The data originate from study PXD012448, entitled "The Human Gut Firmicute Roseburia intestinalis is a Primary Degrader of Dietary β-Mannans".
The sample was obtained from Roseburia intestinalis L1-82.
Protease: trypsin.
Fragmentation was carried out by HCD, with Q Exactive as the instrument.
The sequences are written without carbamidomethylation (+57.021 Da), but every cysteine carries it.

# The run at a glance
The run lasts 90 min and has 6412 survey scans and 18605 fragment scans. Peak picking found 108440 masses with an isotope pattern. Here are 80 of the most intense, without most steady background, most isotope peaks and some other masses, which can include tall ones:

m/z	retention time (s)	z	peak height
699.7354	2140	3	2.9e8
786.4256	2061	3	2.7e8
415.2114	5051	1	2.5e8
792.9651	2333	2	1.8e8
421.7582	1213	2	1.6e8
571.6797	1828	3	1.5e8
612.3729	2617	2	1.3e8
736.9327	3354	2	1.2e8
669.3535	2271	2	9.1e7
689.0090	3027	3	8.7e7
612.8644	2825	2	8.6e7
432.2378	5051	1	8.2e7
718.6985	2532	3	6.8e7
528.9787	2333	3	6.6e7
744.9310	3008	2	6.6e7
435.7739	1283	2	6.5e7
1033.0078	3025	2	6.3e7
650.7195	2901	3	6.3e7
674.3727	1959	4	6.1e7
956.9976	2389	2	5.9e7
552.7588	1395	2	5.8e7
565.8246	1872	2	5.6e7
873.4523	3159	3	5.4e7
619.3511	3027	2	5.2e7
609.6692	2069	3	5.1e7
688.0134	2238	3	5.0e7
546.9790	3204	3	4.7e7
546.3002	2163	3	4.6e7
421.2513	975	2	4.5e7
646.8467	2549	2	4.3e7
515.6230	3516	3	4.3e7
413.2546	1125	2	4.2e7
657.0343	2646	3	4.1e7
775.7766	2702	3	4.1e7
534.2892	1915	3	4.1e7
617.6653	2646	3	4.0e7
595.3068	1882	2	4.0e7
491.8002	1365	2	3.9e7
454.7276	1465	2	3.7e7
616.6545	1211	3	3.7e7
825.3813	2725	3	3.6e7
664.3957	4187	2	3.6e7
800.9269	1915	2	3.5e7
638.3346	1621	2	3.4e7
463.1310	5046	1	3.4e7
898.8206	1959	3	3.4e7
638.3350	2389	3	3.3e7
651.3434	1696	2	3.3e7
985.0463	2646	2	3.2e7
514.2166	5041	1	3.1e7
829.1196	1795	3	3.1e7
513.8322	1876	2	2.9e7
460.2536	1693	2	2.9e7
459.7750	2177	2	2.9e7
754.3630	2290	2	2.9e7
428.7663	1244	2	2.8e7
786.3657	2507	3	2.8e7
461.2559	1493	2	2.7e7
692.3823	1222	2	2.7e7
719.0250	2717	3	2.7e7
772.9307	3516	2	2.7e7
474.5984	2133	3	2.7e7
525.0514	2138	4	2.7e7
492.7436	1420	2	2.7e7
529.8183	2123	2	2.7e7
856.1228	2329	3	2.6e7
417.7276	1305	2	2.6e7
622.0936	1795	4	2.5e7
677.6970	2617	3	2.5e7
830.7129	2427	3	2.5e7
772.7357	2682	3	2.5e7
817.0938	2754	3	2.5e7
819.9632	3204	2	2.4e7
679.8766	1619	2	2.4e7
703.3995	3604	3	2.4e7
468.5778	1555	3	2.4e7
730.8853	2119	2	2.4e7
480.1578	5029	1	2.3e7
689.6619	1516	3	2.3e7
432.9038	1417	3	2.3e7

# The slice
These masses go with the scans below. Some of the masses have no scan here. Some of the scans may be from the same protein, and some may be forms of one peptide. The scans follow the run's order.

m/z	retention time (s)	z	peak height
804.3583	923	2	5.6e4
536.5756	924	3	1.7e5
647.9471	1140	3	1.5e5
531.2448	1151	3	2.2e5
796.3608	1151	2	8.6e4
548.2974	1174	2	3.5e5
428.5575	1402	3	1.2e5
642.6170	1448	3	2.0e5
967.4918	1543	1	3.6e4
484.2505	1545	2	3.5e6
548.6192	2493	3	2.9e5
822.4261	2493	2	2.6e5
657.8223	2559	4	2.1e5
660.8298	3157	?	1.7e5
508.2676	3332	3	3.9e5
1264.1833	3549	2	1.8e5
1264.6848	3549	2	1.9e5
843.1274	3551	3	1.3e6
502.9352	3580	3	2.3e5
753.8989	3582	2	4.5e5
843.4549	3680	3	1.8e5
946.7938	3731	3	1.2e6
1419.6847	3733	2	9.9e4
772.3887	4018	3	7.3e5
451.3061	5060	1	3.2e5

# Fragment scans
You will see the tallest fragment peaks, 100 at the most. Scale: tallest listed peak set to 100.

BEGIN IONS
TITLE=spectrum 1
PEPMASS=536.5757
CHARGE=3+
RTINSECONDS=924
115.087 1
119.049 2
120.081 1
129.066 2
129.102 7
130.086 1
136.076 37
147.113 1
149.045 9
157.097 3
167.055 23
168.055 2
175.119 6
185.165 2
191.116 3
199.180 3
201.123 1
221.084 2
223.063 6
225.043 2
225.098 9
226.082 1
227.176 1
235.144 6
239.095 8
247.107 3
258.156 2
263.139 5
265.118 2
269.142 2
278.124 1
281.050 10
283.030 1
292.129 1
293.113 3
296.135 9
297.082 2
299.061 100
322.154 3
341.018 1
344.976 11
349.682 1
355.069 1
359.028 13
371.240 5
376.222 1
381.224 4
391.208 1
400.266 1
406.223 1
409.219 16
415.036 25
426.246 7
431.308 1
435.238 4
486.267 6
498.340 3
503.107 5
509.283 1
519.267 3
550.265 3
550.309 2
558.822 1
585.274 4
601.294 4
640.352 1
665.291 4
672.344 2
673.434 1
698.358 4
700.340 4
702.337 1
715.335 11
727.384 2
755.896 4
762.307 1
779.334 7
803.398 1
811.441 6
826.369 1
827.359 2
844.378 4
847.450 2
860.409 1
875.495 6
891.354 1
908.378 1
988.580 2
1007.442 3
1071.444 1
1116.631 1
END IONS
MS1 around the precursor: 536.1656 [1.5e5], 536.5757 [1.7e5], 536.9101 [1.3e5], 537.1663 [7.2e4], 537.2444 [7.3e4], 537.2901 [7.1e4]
Explained peaks: y1+ +R 175.119 | y2+ +M[+15.9949] 322.154 | y3+ +I 435.238 | y4+ +D 550.265 | y5+ +D 665.291 | y6+ +N 779.334 | y7+ +E 908.378 | y8+ +Y 1071.444 | b2+ +HS 225.098 | b3+ +A 296.135 | b4+ +I 409.219 | b5++ +Q 269.142 | b6+ +Y 700.340 | y2-CH4SO+ 258.156 | y3-CH4SO+ 371.240 | y4-CH4SO+ 486.267 | y5-CH4SO+ 601.294 | y6-CH4SO+ 715.335 | y6-NH3+ 762.307 | y7-CH4SO+ 844.378 | y7-NH3+ 891.354 | y8-CH4SO+ 1007.442 | b3-H2O+ 278.124 | b4-H2O+ 391.208 | b5-H2O+ 519.267 | a4+ 381.224 | a6+ 672.344 | Imm-Y 136.076
Hits: {"HSAIQYENDDIM[+15.9949]R": "very strong"}
Protein: Formate acetyltransferase (pflB, C7G8N9)
Probably co-isolated: YVIIGHSER [z=2] - b2+ 263.139 | b3+ 376.222 | y5+ 585.274 | y6+ 698.358 | y7+ 811.441

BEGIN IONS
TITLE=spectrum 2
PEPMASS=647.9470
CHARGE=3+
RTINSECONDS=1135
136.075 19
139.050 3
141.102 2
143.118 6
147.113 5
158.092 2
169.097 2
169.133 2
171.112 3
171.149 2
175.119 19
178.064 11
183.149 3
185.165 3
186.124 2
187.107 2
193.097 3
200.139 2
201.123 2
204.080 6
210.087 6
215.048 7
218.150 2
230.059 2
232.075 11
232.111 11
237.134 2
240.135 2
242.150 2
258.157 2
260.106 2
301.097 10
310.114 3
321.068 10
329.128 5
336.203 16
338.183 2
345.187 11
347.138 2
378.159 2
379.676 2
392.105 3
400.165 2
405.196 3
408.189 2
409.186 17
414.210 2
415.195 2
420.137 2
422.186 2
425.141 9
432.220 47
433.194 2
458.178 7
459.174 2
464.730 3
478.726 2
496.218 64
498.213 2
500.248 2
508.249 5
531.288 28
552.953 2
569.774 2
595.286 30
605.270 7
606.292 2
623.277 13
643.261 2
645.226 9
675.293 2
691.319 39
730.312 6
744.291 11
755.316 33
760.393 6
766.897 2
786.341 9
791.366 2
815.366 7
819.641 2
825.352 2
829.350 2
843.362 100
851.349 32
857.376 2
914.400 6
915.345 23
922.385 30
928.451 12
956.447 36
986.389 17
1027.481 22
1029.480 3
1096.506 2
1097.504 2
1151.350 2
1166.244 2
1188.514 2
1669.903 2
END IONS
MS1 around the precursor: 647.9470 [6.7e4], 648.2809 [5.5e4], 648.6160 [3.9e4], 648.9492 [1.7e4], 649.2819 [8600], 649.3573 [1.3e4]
Explained peaks: y1+ +R 175.119 | y3+ +SM[+15.9949] 409.186 | y4+ +S 496.218 | y5+ +V 595.286 | y6+ +C 755.316 | y6++ 378.159 | y7+ +C 915.345 | y7++ 458.178 | y8+ +A 986.389 | b3+ +VVH 336.203 | b5+ +GD 508.249 | b6+ +D 623.277 | b7+ +Y 786.341 | b8+ +G 843.362 | b8++ 422.186 | b9+ +I 956.447 | b9++ 478.726 | b10+ +A 1027.481 | y1-NH3+ 158.092 | y2-CH4SO+ 258.157 | y3-CH4SO+ 345.187 | y4-CH4SO+ 432.220 | y5-CH4SO+ 531.288 | y6-CH4SO+ 691.319 | y7-CH4SO+ 851.349 | y8-CH4SO+ 922.385 | b6-H2O+ 605.270 | b8-H2O+ 825.352 | a2+ 171.149 | a8+ 815.366 | a9+ 928.451 | GI-CO internal 143.118 | VS-H2O internal 169.097 | GI internal 171.112 | VS internal 187.107 | AC-CO internal 204.080 | AC internal 232.075 | CV-CO internal 232.111 | VH internal 237.134 | GIA internal 242.150 | CV internal 260.106 | HGD internal 310.114 | CC internal 321.068 | CVS-H2O internal 329.128 | CVS internal 347.138 | ACC internal 392.105 | CCV internal 420.137 | HGDD internal 425.141 | Imm-Y 136.075
Hits: {"VVHGDDYGIACCVSSM[+15.9949]R": "very strong"}
Protein: Formate acetyltransferase (pflB, C7G8N9)

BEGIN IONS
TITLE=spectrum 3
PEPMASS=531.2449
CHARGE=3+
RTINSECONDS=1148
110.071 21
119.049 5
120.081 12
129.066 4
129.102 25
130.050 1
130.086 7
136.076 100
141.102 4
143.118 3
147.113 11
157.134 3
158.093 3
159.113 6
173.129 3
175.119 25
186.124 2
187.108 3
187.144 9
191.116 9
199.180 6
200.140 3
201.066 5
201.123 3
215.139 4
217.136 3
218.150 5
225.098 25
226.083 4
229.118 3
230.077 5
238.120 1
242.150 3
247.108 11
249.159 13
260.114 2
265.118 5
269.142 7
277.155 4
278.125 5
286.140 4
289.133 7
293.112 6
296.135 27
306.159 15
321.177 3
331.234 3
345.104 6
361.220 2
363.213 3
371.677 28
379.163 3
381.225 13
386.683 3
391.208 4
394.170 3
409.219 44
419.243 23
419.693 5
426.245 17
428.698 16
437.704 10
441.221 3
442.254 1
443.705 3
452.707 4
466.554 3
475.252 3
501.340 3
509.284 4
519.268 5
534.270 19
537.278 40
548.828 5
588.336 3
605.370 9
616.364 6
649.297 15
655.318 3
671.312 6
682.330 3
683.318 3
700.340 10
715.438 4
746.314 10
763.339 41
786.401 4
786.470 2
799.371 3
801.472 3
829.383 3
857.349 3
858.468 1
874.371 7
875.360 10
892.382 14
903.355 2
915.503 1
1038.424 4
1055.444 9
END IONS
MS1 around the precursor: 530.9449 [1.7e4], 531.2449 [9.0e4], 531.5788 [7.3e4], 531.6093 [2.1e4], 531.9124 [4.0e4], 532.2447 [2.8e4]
Compared with scan 1, this peptide measures about 15.99 Da lighter. Recurring here: that scan's b2+, b3+, b4+, b5++, b6+ and y1+. Moved by the same mass: scan 1's y2+ to 306.159, y3+ to 419.243, y4+ to 534.270, y5+ to 649.297, y6+ to 763.339.
Explained peaks: y1+ +R 175.119 | y2+ +M 306.159 | y3+ +I 419.243 | y4+ +D 534.270 | y5+ +D 649.297 | y6+ +N 763.339 | y7+ +E 892.382 | y8+ +Y 1055.444 | b2+ +HS 225.098 | b3+ +A 296.135 | b4+ +I 409.219 | b5+ +Q 537.278 | b5++ 269.142 | b6+ +Y 700.340 | b7+ +E 829.383 | y1-NH3+ 158.093 | y2-NH3+ 289.133 | y6-NH3+ 746.314 | y7-H2O+ 874.371 | y7-NH3+ 875.360 | y8-NH3+ 1038.424 | b3-H2O+ 278.125 | b4-H2O+ 391.208 | b5-H2O+ 519.268 | b6-H2O+ 682.330 | b6-NH3+ 683.318 | a4+ 381.225 | a5+ 509.284 | DI-CO internal 201.123 | DI internal 229.118 | ND internal 230.077 | IQ internal 242.150 | YE-CO internal 265.118 | YE internal 293.112 | NDD internal 345.104 | Imm-H 110.071 | Imm-Y 136.076
Hits: {"HSAIQYENDDIMR": "very strong"}
Protein: Formate acetyltransferase (pflB, C7G8N9)

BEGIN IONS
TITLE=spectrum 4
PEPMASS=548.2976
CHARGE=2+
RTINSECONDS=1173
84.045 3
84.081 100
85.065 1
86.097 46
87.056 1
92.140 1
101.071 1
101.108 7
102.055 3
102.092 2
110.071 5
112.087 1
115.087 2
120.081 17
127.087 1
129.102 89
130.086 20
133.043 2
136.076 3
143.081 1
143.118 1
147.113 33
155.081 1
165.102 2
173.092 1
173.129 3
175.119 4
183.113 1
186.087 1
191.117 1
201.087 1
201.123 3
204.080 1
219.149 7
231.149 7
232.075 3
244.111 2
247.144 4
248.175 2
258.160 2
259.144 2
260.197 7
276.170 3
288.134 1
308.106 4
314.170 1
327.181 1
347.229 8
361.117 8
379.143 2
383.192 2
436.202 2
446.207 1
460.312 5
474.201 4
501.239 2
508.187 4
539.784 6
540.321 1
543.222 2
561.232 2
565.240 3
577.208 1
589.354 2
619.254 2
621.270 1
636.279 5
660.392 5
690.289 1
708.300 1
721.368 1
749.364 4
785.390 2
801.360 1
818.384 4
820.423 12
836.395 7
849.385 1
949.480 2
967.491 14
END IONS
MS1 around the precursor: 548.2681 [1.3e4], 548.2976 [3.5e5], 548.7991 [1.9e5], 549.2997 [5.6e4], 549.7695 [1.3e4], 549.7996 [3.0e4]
Explained peaks: y1+ +K 147.113 | y2+ +I 260.197 | y3+ +S 347.229 | y4+ +I 460.312 | y5+ +E 589.354 | y6+ +A 660.392 | y7+ +C 820.423 | y8+ +F 967.491 | b2+ +KF 276.170 | b3+ +C 436.202 | b5+ +AE 636.279 | b6+ +I 749.364 | b7+ +S 836.395 | b8+ +I 949.480 | y1-H2O+ 129.102 | y1-NH3+ 130.086 | b2-H2O+ 258.160 | b2-NH3+ 259.144 | b5-NH3+ 619.254 | b7-H2O+ 818.384 | a1+ 101.108 | a2+ 248.175 | a6+ 721.368 | precursor-NH3++ 539.784 | AE-CO internal 173.092 | IS-CO internal 173.129 | IS-H2O internal 183.113 | AE internal 201.087 | IS internal 201.123 | CA-CO internal 204.080 | CA internal 232.075 | FC internal 308.106 | AEI internal 314.170 | CAE internal 361.117 | FCA internal 379.143 | CAEI internal 474.201 | FCAE internal 508.187 | Imm-E-H2O 84.045 | Imm-K-NH3 84.081 | Imm-L/I 86.097 | Imm-E 102.055 | Imm-F 120.081 | Imm-C(cam) 133.043
Hits: {"KFCAEISIK": "very strong"}
Protein: Formate acetyltransferase (pflB, C7G8N9)

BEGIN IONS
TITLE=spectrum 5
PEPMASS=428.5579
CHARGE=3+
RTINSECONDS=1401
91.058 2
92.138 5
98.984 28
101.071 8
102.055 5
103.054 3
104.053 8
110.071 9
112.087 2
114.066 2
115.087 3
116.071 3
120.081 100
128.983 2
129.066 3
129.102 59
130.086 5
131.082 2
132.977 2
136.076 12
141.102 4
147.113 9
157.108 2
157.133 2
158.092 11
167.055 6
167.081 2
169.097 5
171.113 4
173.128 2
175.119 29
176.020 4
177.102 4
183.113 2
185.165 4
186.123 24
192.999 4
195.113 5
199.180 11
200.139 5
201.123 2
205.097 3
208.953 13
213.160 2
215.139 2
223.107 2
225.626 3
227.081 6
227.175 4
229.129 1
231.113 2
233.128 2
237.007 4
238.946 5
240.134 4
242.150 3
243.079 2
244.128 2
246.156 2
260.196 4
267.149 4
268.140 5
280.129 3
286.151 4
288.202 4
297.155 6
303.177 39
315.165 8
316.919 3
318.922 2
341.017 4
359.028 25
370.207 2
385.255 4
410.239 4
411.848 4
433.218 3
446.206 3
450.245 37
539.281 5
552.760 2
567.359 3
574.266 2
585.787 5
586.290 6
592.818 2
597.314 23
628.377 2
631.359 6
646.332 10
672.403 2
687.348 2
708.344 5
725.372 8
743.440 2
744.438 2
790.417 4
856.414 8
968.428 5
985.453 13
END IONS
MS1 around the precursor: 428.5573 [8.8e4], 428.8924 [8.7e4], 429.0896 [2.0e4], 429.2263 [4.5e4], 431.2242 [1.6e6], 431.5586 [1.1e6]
Explained peaks: y1+ +R 175.119 | y2+ +A 246.156 | y3+ +G 303.177 | y4+ +F 450.245 | y4++ 225.626 | y5+ +F 597.314 | y6+ +Q 725.372 | y7+ +M 856.414 | y8+ +E 985.453 | y10++ +GK 585.787 | b2+ +IG 171.113 | b6+ 687.348 | y1-H2O+ 157.108 | y1-NH3+ 158.092 | y2-NH3+ 229.129 | y3-NH3+ 286.151 | y4-NH3+ 433.218 | y6-NH3+ 708.344 | y8-NH3+ 968.428 | b3-H2O++ 141.102 | b4-H2O+ 410.239 | GA internal 129.066 | FG-CO internal 177.102 | GK internal 186.123 | FG internal 205.097 | GKE-H2O internal 297.155 | GKE internal 315.165 | GKEM internal 446.206 | Imm-Q 101.071 | Imm-E 102.055 | Imm-M 104.053 | Imm-R-NH3 112.087 | Imm-F 120.081 | y10++ M+1 586.290
Hits: {"IGKEMQFFGAR": "very strong"}
Protein: Formate acetyltransferase (pflB, C7G8N9)

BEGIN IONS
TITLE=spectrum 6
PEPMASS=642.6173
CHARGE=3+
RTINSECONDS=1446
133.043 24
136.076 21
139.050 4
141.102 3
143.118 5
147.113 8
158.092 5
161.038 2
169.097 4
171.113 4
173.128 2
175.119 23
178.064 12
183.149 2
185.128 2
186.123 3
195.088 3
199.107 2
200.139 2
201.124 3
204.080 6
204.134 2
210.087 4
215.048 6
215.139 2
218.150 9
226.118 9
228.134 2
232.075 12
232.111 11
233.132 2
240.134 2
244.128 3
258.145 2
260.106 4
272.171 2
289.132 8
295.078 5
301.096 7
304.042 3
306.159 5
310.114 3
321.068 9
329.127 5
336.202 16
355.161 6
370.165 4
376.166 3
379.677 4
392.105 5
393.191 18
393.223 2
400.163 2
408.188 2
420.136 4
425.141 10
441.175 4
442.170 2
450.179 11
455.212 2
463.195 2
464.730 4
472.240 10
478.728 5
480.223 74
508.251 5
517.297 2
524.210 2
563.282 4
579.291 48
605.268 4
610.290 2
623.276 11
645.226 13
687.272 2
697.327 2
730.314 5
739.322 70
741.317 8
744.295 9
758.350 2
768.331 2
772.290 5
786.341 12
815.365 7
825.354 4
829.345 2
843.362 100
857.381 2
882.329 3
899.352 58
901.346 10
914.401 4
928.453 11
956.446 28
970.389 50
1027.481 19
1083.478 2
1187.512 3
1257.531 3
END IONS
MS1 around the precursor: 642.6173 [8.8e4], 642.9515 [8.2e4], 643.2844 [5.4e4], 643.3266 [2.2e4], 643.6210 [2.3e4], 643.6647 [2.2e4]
Against scan 2, this peptide measures about 15.99 Da lighter. The peaks in common include that scan's b5+, b6+, b7+, b8+, b9+, b9++, b10+ and y1+. Shifted by that mass, divided by the ion's charge: scan 2's y3+ to 393.191, y4+ to 480.223, y5+ to 579.291, y6+ to 739.322, y6++ to 370.165.
Explained peaks: y1+ +R 175.119 | y2+ +M 306.159 | y3+ +S 393.191 | y4+ +S 480.223 | y5+ +V 579.291 | y6+ +C 739.322 | y6++ 370.165 | y7+ +C 899.352 | y7++ 450.179 | y8+ +A 970.389 | y9+ +I 1083.478 | b3+ +VVH 336.202 | b4+ +G 393.223 | b5+ +D 508.251 | b6+ +D 623.276 | b7+ +Y 786.341 | b8+ +G 843.362 | b9+ +I 956.446 | b9++ 478.728 | b10+ +A 1027.481 | b11+ +C 1187.512 | y1-NH3+ 158.092 | y2-NH3+ 289.132 | y3-NH3+ 376.166 | y4-NH3+ 463.195 | y7-NH3+ 882.329 | y7-H2O++ 441.175 | b6-H2O+ 605.268 | b7-H2O+ 768.331 | b8-H2O+ 825.354 | a7+ 758.350 | a8+ 815.365 | a9+ 928.453 | GI-CO internal 143.118 | GI internal 171.113 | IA internal 185.128 | HG internal 195.088 | AC-CO internal 204.080 | AC internal 232.075 | CV-CO internal 232.111 | CV internal 260.106 | HGD internal 310.114 | CC internal 321.068 | ACC internal 392.105 | CCV internal 420.136 | HGDD internal 425.141 | Imm-C(cam) 133.043 | Imm-Y 136.076
Hits: {"VVHGDDYGIACCVSSMR": "very strong"}
Protein: Formate acetyltransferase (pflB, C7G8N9)

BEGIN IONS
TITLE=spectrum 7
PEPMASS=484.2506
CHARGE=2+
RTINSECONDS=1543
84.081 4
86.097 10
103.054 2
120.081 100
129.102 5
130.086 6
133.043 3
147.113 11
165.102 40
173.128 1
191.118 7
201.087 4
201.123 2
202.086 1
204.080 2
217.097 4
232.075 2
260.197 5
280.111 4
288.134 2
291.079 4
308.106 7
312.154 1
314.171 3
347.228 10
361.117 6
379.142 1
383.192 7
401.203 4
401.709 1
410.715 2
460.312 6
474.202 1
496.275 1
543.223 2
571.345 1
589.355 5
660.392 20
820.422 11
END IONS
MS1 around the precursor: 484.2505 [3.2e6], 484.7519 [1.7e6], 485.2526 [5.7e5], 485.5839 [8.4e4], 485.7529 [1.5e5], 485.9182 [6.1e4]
Relative to scan 4, the neutral mass is about 128.09 Da lighter. Shared peaks include scan 4's y1+, y2+, y3+, y4+, y5+, y6+ and y7+. Moved by the same mass: that scan's b3+ to 308.106 (b2+ here).
Explained peaks: y1+ +K 147.113 | y2+ +I 260.197 | y3+ +S 347.228 | y4+ +I 460.312 | y5+ +E 589.355 | y6+ +A 660.392 | y7+ +C 820.422 | y7++ 410.715 | b2+ +FC 308.106 | b3+ +A 379.142 | y1-H2O+ 129.102 | y1-NH3+ 130.086 | y5-H2O+ 571.345 | y7-H2O++ 401.709 | a2+ 280.111 | IS-CO internal 173.128 | AE internal 201.087 | IS internal 201.123 | CA-CO internal 204.080 | CA internal 232.075 | AEI internal 314.171 | CAE internal 361.117 | AEIS internal 401.203 | CAEI internal 474.202 | Imm-K-NH3 84.081 | Imm-L/I 86.097 | Imm-F 120.081 | Imm-C(cam) 133.043
Hits: {"FCAEISIK": "very strong"}
Protein: Formate acetyltransferase (pflB, C7G8N9)

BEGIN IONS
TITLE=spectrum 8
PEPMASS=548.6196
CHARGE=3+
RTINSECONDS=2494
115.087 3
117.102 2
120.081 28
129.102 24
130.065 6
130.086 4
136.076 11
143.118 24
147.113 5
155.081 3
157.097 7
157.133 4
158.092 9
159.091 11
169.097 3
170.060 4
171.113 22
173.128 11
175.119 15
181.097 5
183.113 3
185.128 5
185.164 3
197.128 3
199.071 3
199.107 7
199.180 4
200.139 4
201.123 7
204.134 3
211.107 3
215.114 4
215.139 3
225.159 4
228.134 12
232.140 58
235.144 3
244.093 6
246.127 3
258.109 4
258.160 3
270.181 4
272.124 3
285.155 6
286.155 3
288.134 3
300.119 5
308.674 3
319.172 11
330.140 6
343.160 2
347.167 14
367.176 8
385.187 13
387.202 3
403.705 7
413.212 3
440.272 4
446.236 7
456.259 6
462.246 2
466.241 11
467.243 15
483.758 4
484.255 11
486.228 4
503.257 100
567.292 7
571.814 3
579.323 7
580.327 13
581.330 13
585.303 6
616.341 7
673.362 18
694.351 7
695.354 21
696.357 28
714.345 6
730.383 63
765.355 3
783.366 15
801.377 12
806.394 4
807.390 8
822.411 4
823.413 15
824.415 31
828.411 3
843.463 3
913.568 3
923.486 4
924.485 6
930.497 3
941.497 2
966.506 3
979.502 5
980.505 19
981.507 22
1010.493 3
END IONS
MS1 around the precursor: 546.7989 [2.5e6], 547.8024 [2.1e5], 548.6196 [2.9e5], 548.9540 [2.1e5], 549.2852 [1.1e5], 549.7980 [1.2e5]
Explained peaks: y1+ +R 175.119 | y2+ +G 232.140 | y3+ +D 347.167 | y4+ +V 446.236 | y5+ +G 503.257 | y6+ +I 616.341 | y6++ 308.674 | y7+ +G 673.362 | y8+ +G 730.383 | y9+ +I 843.463 | y10+ +S 930.497 | b2+ +PT 199.107 | b3+ +W 385.187 | b4+ +V 484.255 | b5+ +T 585.303 | b6+ +E 714.345 | b7+ +S 801.377 | y1-NH3+ 158.092 | y2-NH3+ 215.114 | y3-NH3+ 330.140 | y5-NH3+ 486.228 | b2-H2O+ 181.097 | b3-H2O+ 367.176 | b4-H2O+ 466.241 | b5-H2O+ 567.292 | b7-H2O+ 783.366 | b10-H2O+ 1010.493 | a2+ 171.113 | a4+ 456.259 | GV-CO internal 129.102 | GV internal 157.097 | VT-CO internal 173.128 | VT-H2O internal 183.113 | VT internal 201.123 | IGG internal 228.134 | WV-CO internal 258.160 | IGV internal 270.181 | GVD internal 272.124 | GGIG internal 285.155 | WV internal 286.155 | TW internal 288.134 | TWV internal 387.202 | Imm-W 159.091
Hits: {"PTWVTESIGGIGVDGR": "very strong"}
Protein: Formate acetyltransferase (pflB, C7G8N9)

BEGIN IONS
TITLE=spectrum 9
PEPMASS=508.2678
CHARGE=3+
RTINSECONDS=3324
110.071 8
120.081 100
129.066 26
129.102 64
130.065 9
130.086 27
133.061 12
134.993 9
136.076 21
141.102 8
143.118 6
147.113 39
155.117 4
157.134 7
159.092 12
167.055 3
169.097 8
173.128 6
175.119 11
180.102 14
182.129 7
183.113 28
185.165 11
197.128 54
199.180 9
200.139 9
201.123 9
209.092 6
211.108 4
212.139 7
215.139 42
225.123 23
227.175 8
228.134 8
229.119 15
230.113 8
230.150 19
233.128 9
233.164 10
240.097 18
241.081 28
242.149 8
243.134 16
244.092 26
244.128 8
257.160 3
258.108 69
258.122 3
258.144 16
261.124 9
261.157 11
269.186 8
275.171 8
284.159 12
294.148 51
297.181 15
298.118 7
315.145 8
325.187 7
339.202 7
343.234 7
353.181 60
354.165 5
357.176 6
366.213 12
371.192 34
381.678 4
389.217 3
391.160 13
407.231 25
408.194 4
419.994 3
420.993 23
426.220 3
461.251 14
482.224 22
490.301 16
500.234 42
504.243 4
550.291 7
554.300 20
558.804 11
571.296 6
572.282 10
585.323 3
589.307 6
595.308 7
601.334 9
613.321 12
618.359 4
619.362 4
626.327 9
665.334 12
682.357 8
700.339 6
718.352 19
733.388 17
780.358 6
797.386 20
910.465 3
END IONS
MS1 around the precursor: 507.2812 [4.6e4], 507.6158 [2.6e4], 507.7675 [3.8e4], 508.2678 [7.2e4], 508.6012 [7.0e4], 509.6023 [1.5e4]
Explained peaks: y1+ +K 147.113 | y2+ +M[+15.9949] 294.148 | y3+ +I 407.231 | y4+ +F 554.300 | y5+ +Q 682.357 | y6+ +D 797.386 | y7+ +I 910.465 | b2+ +EI 243.134 | b3+ +Q 371.192 | b4+ +E 500.234 | b5+ +I 613.321 | y1-H2O+ 129.102 | y1-NH3+ 130.086 | y2-CH4SO+ 230.150 | y3-CH4SO+ 343.234 | y4-CH4SO+ 490.301 | y5-CH4SO+ 618.359 | y5-NH3+ 665.334 | y6-CH4SO+ 733.388 | y6-NH3+ 780.358 | b2-H2O+ 225.123 | b3-H2O+ 353.181 | b3-NH3+ 354.165 | b4-H2O+ 482.224 | b5-H2O+ 595.308 | a2+ 215.139 | a5+ 585.323 | IDQ internal 357.176 | QFI internal 389.217 | DQF internal 391.160 | FIM[+15.9949] internal 408.194 | IDQF internal 504.243 | Imm-F 120.081
Hits: {"EIQEIIDQFIM[+15.9949]K": "very strong"}
Protein: Formate acetyltransferase (pflB, C7G8N9)

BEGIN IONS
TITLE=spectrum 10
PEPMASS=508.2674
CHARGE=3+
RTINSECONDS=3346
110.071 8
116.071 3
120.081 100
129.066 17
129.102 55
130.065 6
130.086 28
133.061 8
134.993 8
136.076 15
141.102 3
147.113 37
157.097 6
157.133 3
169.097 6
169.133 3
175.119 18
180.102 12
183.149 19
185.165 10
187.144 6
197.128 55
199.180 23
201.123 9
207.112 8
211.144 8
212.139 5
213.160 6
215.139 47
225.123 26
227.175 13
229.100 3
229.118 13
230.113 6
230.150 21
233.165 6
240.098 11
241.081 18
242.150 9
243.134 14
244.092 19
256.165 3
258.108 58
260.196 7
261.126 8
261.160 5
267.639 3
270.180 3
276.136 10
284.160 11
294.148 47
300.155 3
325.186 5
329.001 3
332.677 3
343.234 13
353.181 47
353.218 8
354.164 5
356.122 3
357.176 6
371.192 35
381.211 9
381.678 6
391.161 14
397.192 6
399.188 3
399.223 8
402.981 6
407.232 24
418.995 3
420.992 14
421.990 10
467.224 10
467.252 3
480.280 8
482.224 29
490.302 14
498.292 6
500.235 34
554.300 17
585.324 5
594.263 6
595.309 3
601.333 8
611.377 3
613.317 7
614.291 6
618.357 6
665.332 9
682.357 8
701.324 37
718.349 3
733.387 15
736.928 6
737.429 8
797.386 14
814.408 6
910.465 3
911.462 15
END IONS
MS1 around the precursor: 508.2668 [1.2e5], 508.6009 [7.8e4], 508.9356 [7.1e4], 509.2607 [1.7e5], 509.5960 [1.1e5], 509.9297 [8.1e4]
Same precursor as scan 9 and at about the same time. Recurring here: scan 9's b5+, y1+, y2+, y3+, y4+, y5+, y6+ and y7+.
Explained peaks: y1+ +K 147.113 | y2+ +M[+15.9949] 294.148 | y3+ +I 407.232 | y4+ +F 554.300 | y5+ +Q 682.357 | y6+ +D 797.386 | y7+ +I 910.465 | b2+ +EI 243.134 | b3+ +Q 371.192 | b4+ +E 500.235 | b5+ +I 613.317 | y1-H2O+ 129.102 | y1-NH3+ 130.086 | y2-CH4SO+ 230.150 | y2-H2O+ 276.136 | y3-CH4SO+ 343.234 | y4-CH4SO+ 490.302 | y5-CH4SO+ 618.357 | y5-NH3+ 665.332 | y6-CH4SO+ 733.387 | b2-H2O+ 225.123 | b3-H2O+ 353.181 | b3-NH3+ 354.164 | b4-H2O+ 482.224 | b5-H2O+ 595.309 | a2+ 215.139 | a5+ 585.324 | IDQ internal 357.176 | DQF internal 391.161 | Imm-F 120.081
Hits: {"EIQEIIDQFIM[+15.9949]K": "very strong"}
Protein: Formate acetyltransferase (pflB, C7G8N9)

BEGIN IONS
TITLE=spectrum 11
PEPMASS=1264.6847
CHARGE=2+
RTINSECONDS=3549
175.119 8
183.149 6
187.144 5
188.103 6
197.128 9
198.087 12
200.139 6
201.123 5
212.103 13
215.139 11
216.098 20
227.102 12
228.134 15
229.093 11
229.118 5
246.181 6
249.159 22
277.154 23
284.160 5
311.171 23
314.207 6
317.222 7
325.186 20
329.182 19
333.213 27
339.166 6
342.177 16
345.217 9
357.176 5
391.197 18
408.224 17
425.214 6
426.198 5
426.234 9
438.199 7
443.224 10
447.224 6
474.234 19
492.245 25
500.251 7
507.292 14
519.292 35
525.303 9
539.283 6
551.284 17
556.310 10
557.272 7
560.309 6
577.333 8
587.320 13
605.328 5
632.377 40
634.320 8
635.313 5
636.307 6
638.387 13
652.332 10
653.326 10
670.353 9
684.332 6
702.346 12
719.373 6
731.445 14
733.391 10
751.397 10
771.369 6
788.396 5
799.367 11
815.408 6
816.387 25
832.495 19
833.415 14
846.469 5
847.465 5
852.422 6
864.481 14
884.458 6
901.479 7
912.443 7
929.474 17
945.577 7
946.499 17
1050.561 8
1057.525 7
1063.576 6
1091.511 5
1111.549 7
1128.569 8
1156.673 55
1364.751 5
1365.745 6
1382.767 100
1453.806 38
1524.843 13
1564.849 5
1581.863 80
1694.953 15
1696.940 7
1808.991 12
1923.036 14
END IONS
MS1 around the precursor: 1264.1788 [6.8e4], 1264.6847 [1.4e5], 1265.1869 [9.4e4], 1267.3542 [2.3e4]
Explained peaks: y2+ +VK 246.181 | y3+ +S 333.213 | y4+ +W 519.292 | y5+ +L 632.377 | y6+ +V 731.445 | y7+ +T 832.495 | y8+ +L 945.577 | y10+ +PN 1156.673 | y12+ +PE 1382.767 | y13+ +A 1453.806 | y14+ +A 1524.843 | y15+ +G 1581.863 | y16+ +I 1694.953 | y17+ +N 1808.991 | y18+ +N 1923.036 | b2+ +YL 277.154 | b3+ +N 391.197 | b4+ +T 492.245 | b5+ +L 605.328 | b6+ +N 719.373 | b7+ +N 833.415 | b8+ +I 946.499 | y12-H2O+ 1364.751 | y12-NH3+ 1365.745 | y15-NH3+ 1564.849 | b4-H2O+ 474.234 | b5-H2O+ 587.320 | b6-NH3+ 702.346 | b7-H2O+ 815.408 | b7-NH3+ 816.387 | b8-NH3+ 929.474 | b10-NH3+ 1057.525 | b11-NH3+ 1128.569 | a2+ 249.159 | a5+ 577.333 | TL-CO internal 187.144 | NT-CO internal 188.103 | TL-H2O internal 197.128 | NT-H2O internal 198.087 | LN-CO internal 200.139 | TV internal 201.123 | PN internal 212.103 | TL internal 215.139 | NT internal 216.098 | PE internal 227.102 | LN internal 228.134 | NN internal 229.093 | LNT-H2O internal 311.171 | LTV internal 314.207 | PNL internal 325.186 | LNT internal 329.182 | LNN internal 342.177 | PNLT internal 426.234 | PEPN internal 438.199 | NTLN internal 443.224 | PNLTV internal 525.303 | PEPNL internal 551.284 | PNLTVL internal 638.387 | PEPNLT internal 652.332
Hits: {"YLNTLNNIGAAPEPNLTVLWSVK selected as M+1": "very strong"}
Protein: Formate acetyltransferase (pflB, C7G8N9)

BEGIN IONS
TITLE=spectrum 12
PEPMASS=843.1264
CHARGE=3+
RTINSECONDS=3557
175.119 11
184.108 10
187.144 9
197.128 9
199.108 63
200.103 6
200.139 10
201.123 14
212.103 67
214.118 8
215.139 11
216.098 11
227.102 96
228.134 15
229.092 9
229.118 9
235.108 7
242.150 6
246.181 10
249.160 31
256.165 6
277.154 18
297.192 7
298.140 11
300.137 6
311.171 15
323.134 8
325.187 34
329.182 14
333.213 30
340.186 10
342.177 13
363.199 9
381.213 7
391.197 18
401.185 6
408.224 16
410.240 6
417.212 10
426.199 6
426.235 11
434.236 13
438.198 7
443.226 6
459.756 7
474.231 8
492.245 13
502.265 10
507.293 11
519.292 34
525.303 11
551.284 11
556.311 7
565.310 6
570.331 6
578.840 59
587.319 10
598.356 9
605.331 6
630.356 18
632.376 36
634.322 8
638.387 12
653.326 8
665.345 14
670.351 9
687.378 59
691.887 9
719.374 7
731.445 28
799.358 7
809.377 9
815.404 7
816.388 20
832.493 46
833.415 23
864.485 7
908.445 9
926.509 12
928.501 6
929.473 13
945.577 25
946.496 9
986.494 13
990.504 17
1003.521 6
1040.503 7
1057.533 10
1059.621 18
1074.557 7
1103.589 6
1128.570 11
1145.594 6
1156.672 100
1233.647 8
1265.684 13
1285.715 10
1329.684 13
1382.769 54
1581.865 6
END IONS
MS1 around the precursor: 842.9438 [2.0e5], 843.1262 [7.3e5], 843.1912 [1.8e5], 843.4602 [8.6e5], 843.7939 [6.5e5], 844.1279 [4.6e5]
Explained peaks: y2+ +VK 246.181 | y3+ +S 333.213 | y4+ +W 519.292 | y5+ +L 632.376 | y6+ +V 731.445 | y7+ +T 832.493 | y8+ +L 945.577 | y9+ +N 1059.621 | y10+ +P 1156.672 | y10++ 578.840 | y11+ +E 1285.715 | y12+ +P 1382.769 | y12++ 691.887 | y15+ +GAA 1581.865 | b2+ +YL 277.154 | b3+ +N 391.197 | b4+ +T 492.245 | b5+ +L 605.331 | b6+ +N 719.374 | b7+ +N 833.415 | b8+ +I 946.496 | b9+ +G 1003.521 | b10+ +A 1074.557 | b11+ +A 1145.594 | y4-NH3+ 502.265 | y10-NH3++ 570.331 | b4-H2O+ 474.231 | b5-H2O+ 587.319 | b7-H2O+ 815.404 | b7-NH3+ 816.388 | b8-NH3+ 929.473 | b9-NH3+ 986.494 | b10-NH3+ 1057.533 | b11-NH3+ 1128.570 | a2+ 249.160 | a3+ 363.199 | PN-CO internal 184.108 | TL-CO internal 187.144 | TL-H2O internal 197.128 | PE-CO internal 199.108 | GAA internal 200.103 | TV internal 201.123 | PN internal 212.103 | TL internal 215.139 | NT internal 216.098 | PE internal 227.102 | LN internal 228.134 | NN internal 229.092 | IGA internal 242.150 | APE internal 298.140 | PNL internal 325.187 | LNN internal 342.177 | PNLT internal 426.235 | PEPN internal 438.198 | NTLN internal 443.226 | PNLTV internal 525.303 | PEPNL internal 551.284 | PNLTVL internal 638.387
Hits: {"YLNTLNNIGAAPEPNLTVLWSVK": "very strong"}
Protein: Formate acetyltransferase (pflB, C7G8N9)
Probably co-isolated: AKELGVTPMATWVAGALGGVEPEIM[+15.9949]GVGPVASTR [z=4] - y1+ 175.119 | b2+ 200.139 | b3+ 329.182 | y4+ 434.236 | b6+ 598.356 | y6+ 630.356 | y7+ 687.378 | y10+ 990.504 | y11+ 1103.589 | y13+ 1329.684

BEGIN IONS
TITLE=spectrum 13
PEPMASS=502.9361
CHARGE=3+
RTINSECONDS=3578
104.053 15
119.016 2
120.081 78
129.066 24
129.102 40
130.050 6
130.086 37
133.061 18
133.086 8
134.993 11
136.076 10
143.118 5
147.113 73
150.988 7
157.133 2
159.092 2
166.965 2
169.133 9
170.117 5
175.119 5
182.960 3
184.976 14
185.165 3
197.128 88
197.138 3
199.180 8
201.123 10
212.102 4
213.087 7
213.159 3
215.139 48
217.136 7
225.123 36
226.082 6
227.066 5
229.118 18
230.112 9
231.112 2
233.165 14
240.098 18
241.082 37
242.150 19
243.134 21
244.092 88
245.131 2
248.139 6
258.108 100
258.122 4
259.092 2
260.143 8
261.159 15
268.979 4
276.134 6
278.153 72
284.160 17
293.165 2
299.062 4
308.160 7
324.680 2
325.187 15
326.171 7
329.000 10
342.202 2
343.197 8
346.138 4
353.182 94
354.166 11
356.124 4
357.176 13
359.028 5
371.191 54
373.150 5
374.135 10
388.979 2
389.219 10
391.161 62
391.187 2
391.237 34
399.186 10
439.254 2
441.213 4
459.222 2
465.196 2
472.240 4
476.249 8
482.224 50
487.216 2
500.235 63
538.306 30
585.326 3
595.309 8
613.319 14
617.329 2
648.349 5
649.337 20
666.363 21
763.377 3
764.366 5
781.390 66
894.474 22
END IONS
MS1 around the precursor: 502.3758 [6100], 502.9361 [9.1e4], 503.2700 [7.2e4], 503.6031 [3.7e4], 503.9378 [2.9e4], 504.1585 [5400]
Compared with scan 10, this peptide measures about 15.99 Da lighter. Recurring here: that scan's b2+, b3+, b4+, b5+ and y1+. Shifted by that mass: that scan's y2+ to 278.153, y3+ to 391.237, y4+ to 538.306, y5+ to 666.363, y6+ to 781.390.
Explained peaks: y1+ +K 147.113 | y2+ +M 278.153 | y3+ +I 391.237 | y4+ +F 538.306 | y5+ +Q 666.363 | y6+ +D 781.390 | y7+ +I 894.474 | b2+ +EI 243.134 | b3+ +Q 371.191 | b4+ +E 500.235 | b5+ +I 613.319 | y1-H2O+ 129.102 | y1-NH3+ 130.086 | y2-H2O+ 260.143 | y5-NH3+ 649.337 | y6-H2O+ 763.377 | y6-NH3+ 764.366 | b2-H2O+ 225.123 | b3-H2O+ 353.182 | b3-NH3+ 354.166 | b4-H2O+ 482.224 | b5-H2O+ 595.309 | a2+ 215.139 | a3+ 343.197 | a4+ 472.240 | a5+ 585.326 | ID-CO internal 201.123 | IM-CO internal 217.136 | ID internal 229.118 | QE-CO internal 230.112 | FI-CO internal 233.165 | QE-H2O internal 240.098 | IQ internal 242.150 | DQ internal 244.092 | IM internal 245.131 | QF-CO internal 248.139 | QE internal 258.108 | FI internal 261.159 | QF internal 276.134 | IID internal 342.202 | IDQ internal 357.176 | QFI internal 389.219 | DQF internal 391.161 | Imm-M 104.053 | Imm-F 120.081
Hits: {"EIQEIIDQFIMK": "very strong"}
Protein: Formate acetyltransferase (pflB, C7G8N9)

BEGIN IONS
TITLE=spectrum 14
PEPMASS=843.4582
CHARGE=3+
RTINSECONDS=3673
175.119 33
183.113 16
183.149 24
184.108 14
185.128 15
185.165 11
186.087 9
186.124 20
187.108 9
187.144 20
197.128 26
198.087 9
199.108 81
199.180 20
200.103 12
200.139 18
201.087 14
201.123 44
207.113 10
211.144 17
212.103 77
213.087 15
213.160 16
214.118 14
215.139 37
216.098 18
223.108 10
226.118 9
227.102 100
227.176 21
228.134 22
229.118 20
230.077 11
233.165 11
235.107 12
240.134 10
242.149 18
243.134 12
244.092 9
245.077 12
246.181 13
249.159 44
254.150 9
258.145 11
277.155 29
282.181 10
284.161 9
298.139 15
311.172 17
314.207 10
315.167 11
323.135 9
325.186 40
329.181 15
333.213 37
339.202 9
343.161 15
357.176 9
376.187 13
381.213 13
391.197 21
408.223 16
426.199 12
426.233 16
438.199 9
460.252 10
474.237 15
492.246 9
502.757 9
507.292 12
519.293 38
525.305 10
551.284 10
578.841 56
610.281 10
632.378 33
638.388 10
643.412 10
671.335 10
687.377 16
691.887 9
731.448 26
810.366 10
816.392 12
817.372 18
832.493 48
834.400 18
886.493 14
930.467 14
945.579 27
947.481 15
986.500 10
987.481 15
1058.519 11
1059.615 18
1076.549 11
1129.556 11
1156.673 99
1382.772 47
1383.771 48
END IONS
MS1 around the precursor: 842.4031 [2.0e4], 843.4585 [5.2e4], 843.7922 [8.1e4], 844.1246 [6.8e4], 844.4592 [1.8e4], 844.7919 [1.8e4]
Against scan 12, this peptide measures about 1.00 Da heavier. The peaks in common include scan 12's y6+, y7+, y8+, y9+, y10+, y10++, y12+ and y12++. Shifted by that mass: scan 12's b7+ to 834.400, b8+ to 947.481.
Explained peaks: y2+ +VK 246.181 | y3+ +S 333.213 | y4+ +W 519.293 | y5+ +L 632.378 | y6+ +V 731.448 | y7+ +T 832.493 | y8+ +L 945.579 | y9+ +N 1059.615 | y10+ +P 1156.673 | y10++ 578.841 | y12+ +PE 1382.772 | y12++ 691.887 | b2+ +YL 277.155 | b3+ +N 391.197 | b4+ +T 492.246 | b7+ +LN[+0.9840]N 834.400 | b8+ +I 947.481 | b4-H2O+ 474.237 | b7-H2O+ 816.392 | b7-NH3+ 817.372 | b9-H2O+ 986.500 | b9-NH3+ 987.481 | b10-NH3+ 1058.519 | b11-NH3+ 1129.556 | a2+ 249.159 | GAA internal 200.103 | AAP internal 240.134 | IGA internal 242.149 | APE internal 298.139 | LNT-H2O internal 311.172 | LTV internal 314.207 | PNL internal 325.186 | LNT internal 329.181 | LN[+0.9840]N internal 343.161 | PNLT internal 426.233 | PEPN internal 438.199 | PNLTV internal 525.305 | PEPNL internal 551.284 | PNLTVL internal 638.388 | y12+ M+1 1383.771
Hits: {"YLNTLN[+0.9840]NIGAAPEPNLTVLWSVK": "weak", "YLNTLNN[+0.9840]IGAAPEPNLTVLWSVK": "very weak"}
The fragments leave the site open.
Protein: Formate acetyltransferase (pflB, C7G8N9)

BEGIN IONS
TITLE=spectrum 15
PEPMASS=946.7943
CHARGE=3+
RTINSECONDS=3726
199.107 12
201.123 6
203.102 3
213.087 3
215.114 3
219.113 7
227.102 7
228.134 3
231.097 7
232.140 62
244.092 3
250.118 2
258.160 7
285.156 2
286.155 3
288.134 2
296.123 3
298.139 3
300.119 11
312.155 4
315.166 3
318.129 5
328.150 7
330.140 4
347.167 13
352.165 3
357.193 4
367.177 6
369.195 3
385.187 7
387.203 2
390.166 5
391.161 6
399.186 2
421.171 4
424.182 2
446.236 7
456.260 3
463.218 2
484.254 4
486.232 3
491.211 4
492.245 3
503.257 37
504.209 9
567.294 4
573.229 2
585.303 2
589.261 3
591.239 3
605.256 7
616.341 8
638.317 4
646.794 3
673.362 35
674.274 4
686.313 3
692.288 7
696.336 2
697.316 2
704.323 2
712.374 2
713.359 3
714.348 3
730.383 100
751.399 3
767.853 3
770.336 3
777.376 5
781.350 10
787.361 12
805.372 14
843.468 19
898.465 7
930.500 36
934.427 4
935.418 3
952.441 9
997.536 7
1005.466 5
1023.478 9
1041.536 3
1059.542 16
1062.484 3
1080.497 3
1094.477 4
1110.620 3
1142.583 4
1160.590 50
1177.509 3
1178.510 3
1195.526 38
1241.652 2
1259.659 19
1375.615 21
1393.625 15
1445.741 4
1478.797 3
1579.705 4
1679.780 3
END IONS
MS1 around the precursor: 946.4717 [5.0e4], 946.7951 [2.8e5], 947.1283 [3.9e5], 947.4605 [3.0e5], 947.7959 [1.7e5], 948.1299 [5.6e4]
Against scan 8, this peptide measures about 1194.52 Da heavier. The peaks in common include that scan's y3+, y4+, y5+, y6+, y7+, y8+, y9+ and y10+. Moved by the same mass: scan 8's b2+ to 1393.625 (b13+ here), b3+ to 1579.705 (b14+ here).
Explained peaks: y2+ +GR 232.140 | y3+ +D 347.167 | y4+ +V 446.236 | y5+ +G 503.257 | y6+ +I 616.341 | y7+ +G 673.362 | y8+ +G 730.383 | y9+ +I 843.468 | y10+ +S 930.500 | y11+ +E 1059.542 | y12+ +T 1160.590 | y13+ +V 1259.659 | y14+ +W 1445.741 | b2+ +TP 199.107 | b3+ +E 328.150 | b4+ +Y 491.211 | b5+ +N 605.256 | b6+ +S 692.288 | b7+ +I 805.372 | b8+ +F 952.441 | b9+ +A 1023.478 | b10+ +G 1080.497 | b11+ +D 1195.526 | b13+ +PT 1393.625 | b14+ +W 1579.705 | y2-NH3+ 215.114 | y3-NH3+ 330.140 | y5-NH3+ 486.232 | y8-H2O+ 712.374 | y8-NH3+ 713.359 | y11-H2O+ 1041.536 | y12-H2O+ 1142.583 | y13-H2O+ 1241.652 | b6-H2O+ 674.274 | b7-H2O+ 787.361 | b8-H2O+ 934.427 | b8-NH3+ 935.418 | b9-H2O+ 1005.466 | b10-H2O+ 1062.484 | b11-H2O+ 1177.509 | b11-NH3+ 1178.510 | b13-H2O+ 1375.615 | a4+ 463.218 | a7+ 777.376 | SI internal 201.123 | TE-CO internal 203.102 | DP internal 213.087 | FA internal 219.113 | PE internal 227.102 | IGG internal 228.134 | TE internal 231.097 | AGD internal 244.092 | WV-CO internal 258.160 | GGIG internal 285.156 | WV internal 286.155 | TW internal 288.134 | TES-H2O internal 300.119 | NSI internal 315.166 | TES internal 318.129 | PTW-H2O internal 367.177 | PTW internal 385.187 | TWV internal 387.203 | PEY internal 390.166 | FAGD internal 391.161 | PTWV internal 484.254 | PEYN internal 504.209 | PTWVT internal 585.303 | PEYNS internal 591.239 | PEYNSI internal 704.323 | PTWVTE internal 714.348
Hits: {"TPEYNSIFAGDPTWVTESIGGIGVDGR": "very strong"}
Protein: Formate acetyltransferase (pflB, C7G8N9)

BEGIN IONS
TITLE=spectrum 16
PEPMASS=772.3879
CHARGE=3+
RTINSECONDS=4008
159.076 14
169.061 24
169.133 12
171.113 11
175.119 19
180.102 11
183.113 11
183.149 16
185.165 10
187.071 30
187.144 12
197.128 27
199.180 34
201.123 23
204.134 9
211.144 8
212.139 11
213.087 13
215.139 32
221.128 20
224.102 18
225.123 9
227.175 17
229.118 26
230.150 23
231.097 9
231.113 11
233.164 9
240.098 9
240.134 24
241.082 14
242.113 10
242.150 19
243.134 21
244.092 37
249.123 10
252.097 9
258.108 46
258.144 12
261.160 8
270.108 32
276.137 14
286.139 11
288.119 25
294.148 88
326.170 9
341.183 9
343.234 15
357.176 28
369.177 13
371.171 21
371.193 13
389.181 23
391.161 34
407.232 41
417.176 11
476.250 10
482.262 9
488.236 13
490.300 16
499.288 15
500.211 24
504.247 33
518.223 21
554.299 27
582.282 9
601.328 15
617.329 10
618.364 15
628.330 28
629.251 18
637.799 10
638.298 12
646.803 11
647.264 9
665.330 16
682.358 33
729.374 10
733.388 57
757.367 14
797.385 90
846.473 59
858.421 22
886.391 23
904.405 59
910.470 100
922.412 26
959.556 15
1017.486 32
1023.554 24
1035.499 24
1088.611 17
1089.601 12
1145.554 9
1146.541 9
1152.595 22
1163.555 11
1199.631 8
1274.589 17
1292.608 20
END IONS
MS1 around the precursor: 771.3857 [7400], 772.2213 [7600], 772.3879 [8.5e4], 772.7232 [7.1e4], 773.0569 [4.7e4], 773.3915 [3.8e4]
Compared with scan 9, this peptide measures about 792.36 Da heavier. The peaks in common include scan 9's y2+, y3+, y4+, y5+, y6+ and y7+. Moved by the same mass: scan 9's b2+ to 1035.499 (b9+ here), b3+ to 1163.555 (b10+ here), b4+ to 1292.608 (b11+ here).
Explained peaks: y2+ +M[+15.9949]K 294.148 | y3+ +I 407.232 | y4+ +F 554.299 | y5+ +Q 682.358 | y6+ +D 797.385 | y7+ +I 910.470 | y8+ +I 1023.554 | y9+ +E 1152.595 | y18+++ 729.374 | b2+ +EG 187.071 | b3+ +T 288.119 | b8+ 922.412 | b9+ +I 1035.499 | b10+ +Q 1163.555 | b10++ 582.282 | b11+ +E 1292.608 | b11++ 646.803 | y2-CH4SO+ 230.150 | y2-H2O+ 276.137 | y3-CH4SO+ 343.234 | y4-CH4SO+ 490.300 | y5-CH4SO+ 618.364 | y5-NH3+ 665.330 | y6-CH4SO+ 733.388 | y7-CH4SO+ 846.473 | y8-CH4SO+ 959.556 | b2-H2O+ 169.061 | b3-H2O+ 270.108 | b4-H2O+ 417.176 | b5-H2O+ 518.223 | b6-H2O+ 647.264 | b8-H2O+ 904.405 | b9-H2O+ 1017.486 | b10-H2O+ 1145.554 | b10-NH3+ 1146.541 | b11-H2O+ 1274.589 | b11-H2O++ 637.799 | a2+ 159.076 | II-CO internal 199.180 | ID-CO internal 201.123 | TE-H2O internal 213.087 | EI-CO internal 215.139 | TF-CO internal 221.128 | EI-H2O internal 225.123 | II internal 227.175 | ID internal 229.118 | TE internal 231.097 | TF-H2O internal 231.113 | FI-CO internal 233.164 | QE-H2O internal 240.098 | EK-H2O internal 240.134 | IQ internal 242.150 | EI internal 243.134 | DQ internal 244.092 | TF internal 249.123 | QE internal 258.108 | EK internal 258.144 | FI internal 261.160 | IDQ internal 357.176 | EIQ internal 371.193 | DQF internal 391.161 | TEKE internal 488.236 | KEIQ internal 499.288 | IDQF internal 504.247 | b11-H2O++ M+1 638.298
Hits: {"EGTFTEKEIQEIIDQFIM[+15.9949]K": "very strong"}
Protein: Formate acetyltransferase (pflB, C7G8N9)

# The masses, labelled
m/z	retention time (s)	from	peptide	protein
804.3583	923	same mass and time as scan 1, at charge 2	HSAIQYENDDIM[+15.9949]R	pflB
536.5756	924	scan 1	HSAIQYENDDIM[+15.9949]R	pflB
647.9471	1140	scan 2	VVHGDDYGIACCVSSM[+15.9949]R	pflB
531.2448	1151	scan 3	HSAIQYENDDIMR	pflB
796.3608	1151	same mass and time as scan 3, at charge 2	HSAIQYENDDIMR	pflB
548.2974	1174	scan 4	KFCAEISIK	pflB
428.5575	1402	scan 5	IGKEMQFFGAR	pflB
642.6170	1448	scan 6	VVHGDDYGIACCVSSMR	pflB
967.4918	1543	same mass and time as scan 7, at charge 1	FCAEISIK	pflB
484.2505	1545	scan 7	FCAEISIK	pflB
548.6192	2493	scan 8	PTWVTESIGGIGVDGR	pflB
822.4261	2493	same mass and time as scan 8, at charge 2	PTWVTESIGGIGVDGR	pflB
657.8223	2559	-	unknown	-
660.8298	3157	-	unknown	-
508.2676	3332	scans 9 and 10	EIQEIIDQFIM[+15.9949]K	pflB
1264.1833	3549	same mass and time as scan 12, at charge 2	YLNTLNNIGAAPEPNLTVLWSVK	pflB
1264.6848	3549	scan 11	YLNTLNNIGAAPEPNLTVLWSVK selected as M+1	pflB
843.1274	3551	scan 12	YLNTLNNIGAAPEPNLTVLWSVK	pflB
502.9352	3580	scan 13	EIQEIIDQFIMK	pflB
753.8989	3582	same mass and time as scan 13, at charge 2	EIQEIIDQFIMK	pflB
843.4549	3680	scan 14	YLNTLN[+0.9840]NIGAAPEPNLTVLWSVK (site uncertain)	pflB
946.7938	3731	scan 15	TPEYNSIFAGDPTWVTESIGGIGVDGR	pflB
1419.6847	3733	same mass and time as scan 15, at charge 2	TPEYNSIFAGDPTWVTESIGGIGVDGR	pflB
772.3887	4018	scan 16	EGTFTEKEIQEIIDQFIM[+15.9949]K	pflB
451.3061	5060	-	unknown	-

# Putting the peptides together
- Scans 1, 2, 3, 4, 5, 6, 7, 8, 9, 10, 11, 12, 13, 14, 15 and 16: 10 peptides of Formate acetyltransferase (pflB, C7G8N9). These scans cover residues 303-321, 330-356, 366-388 and 395-444 of its 763 residues.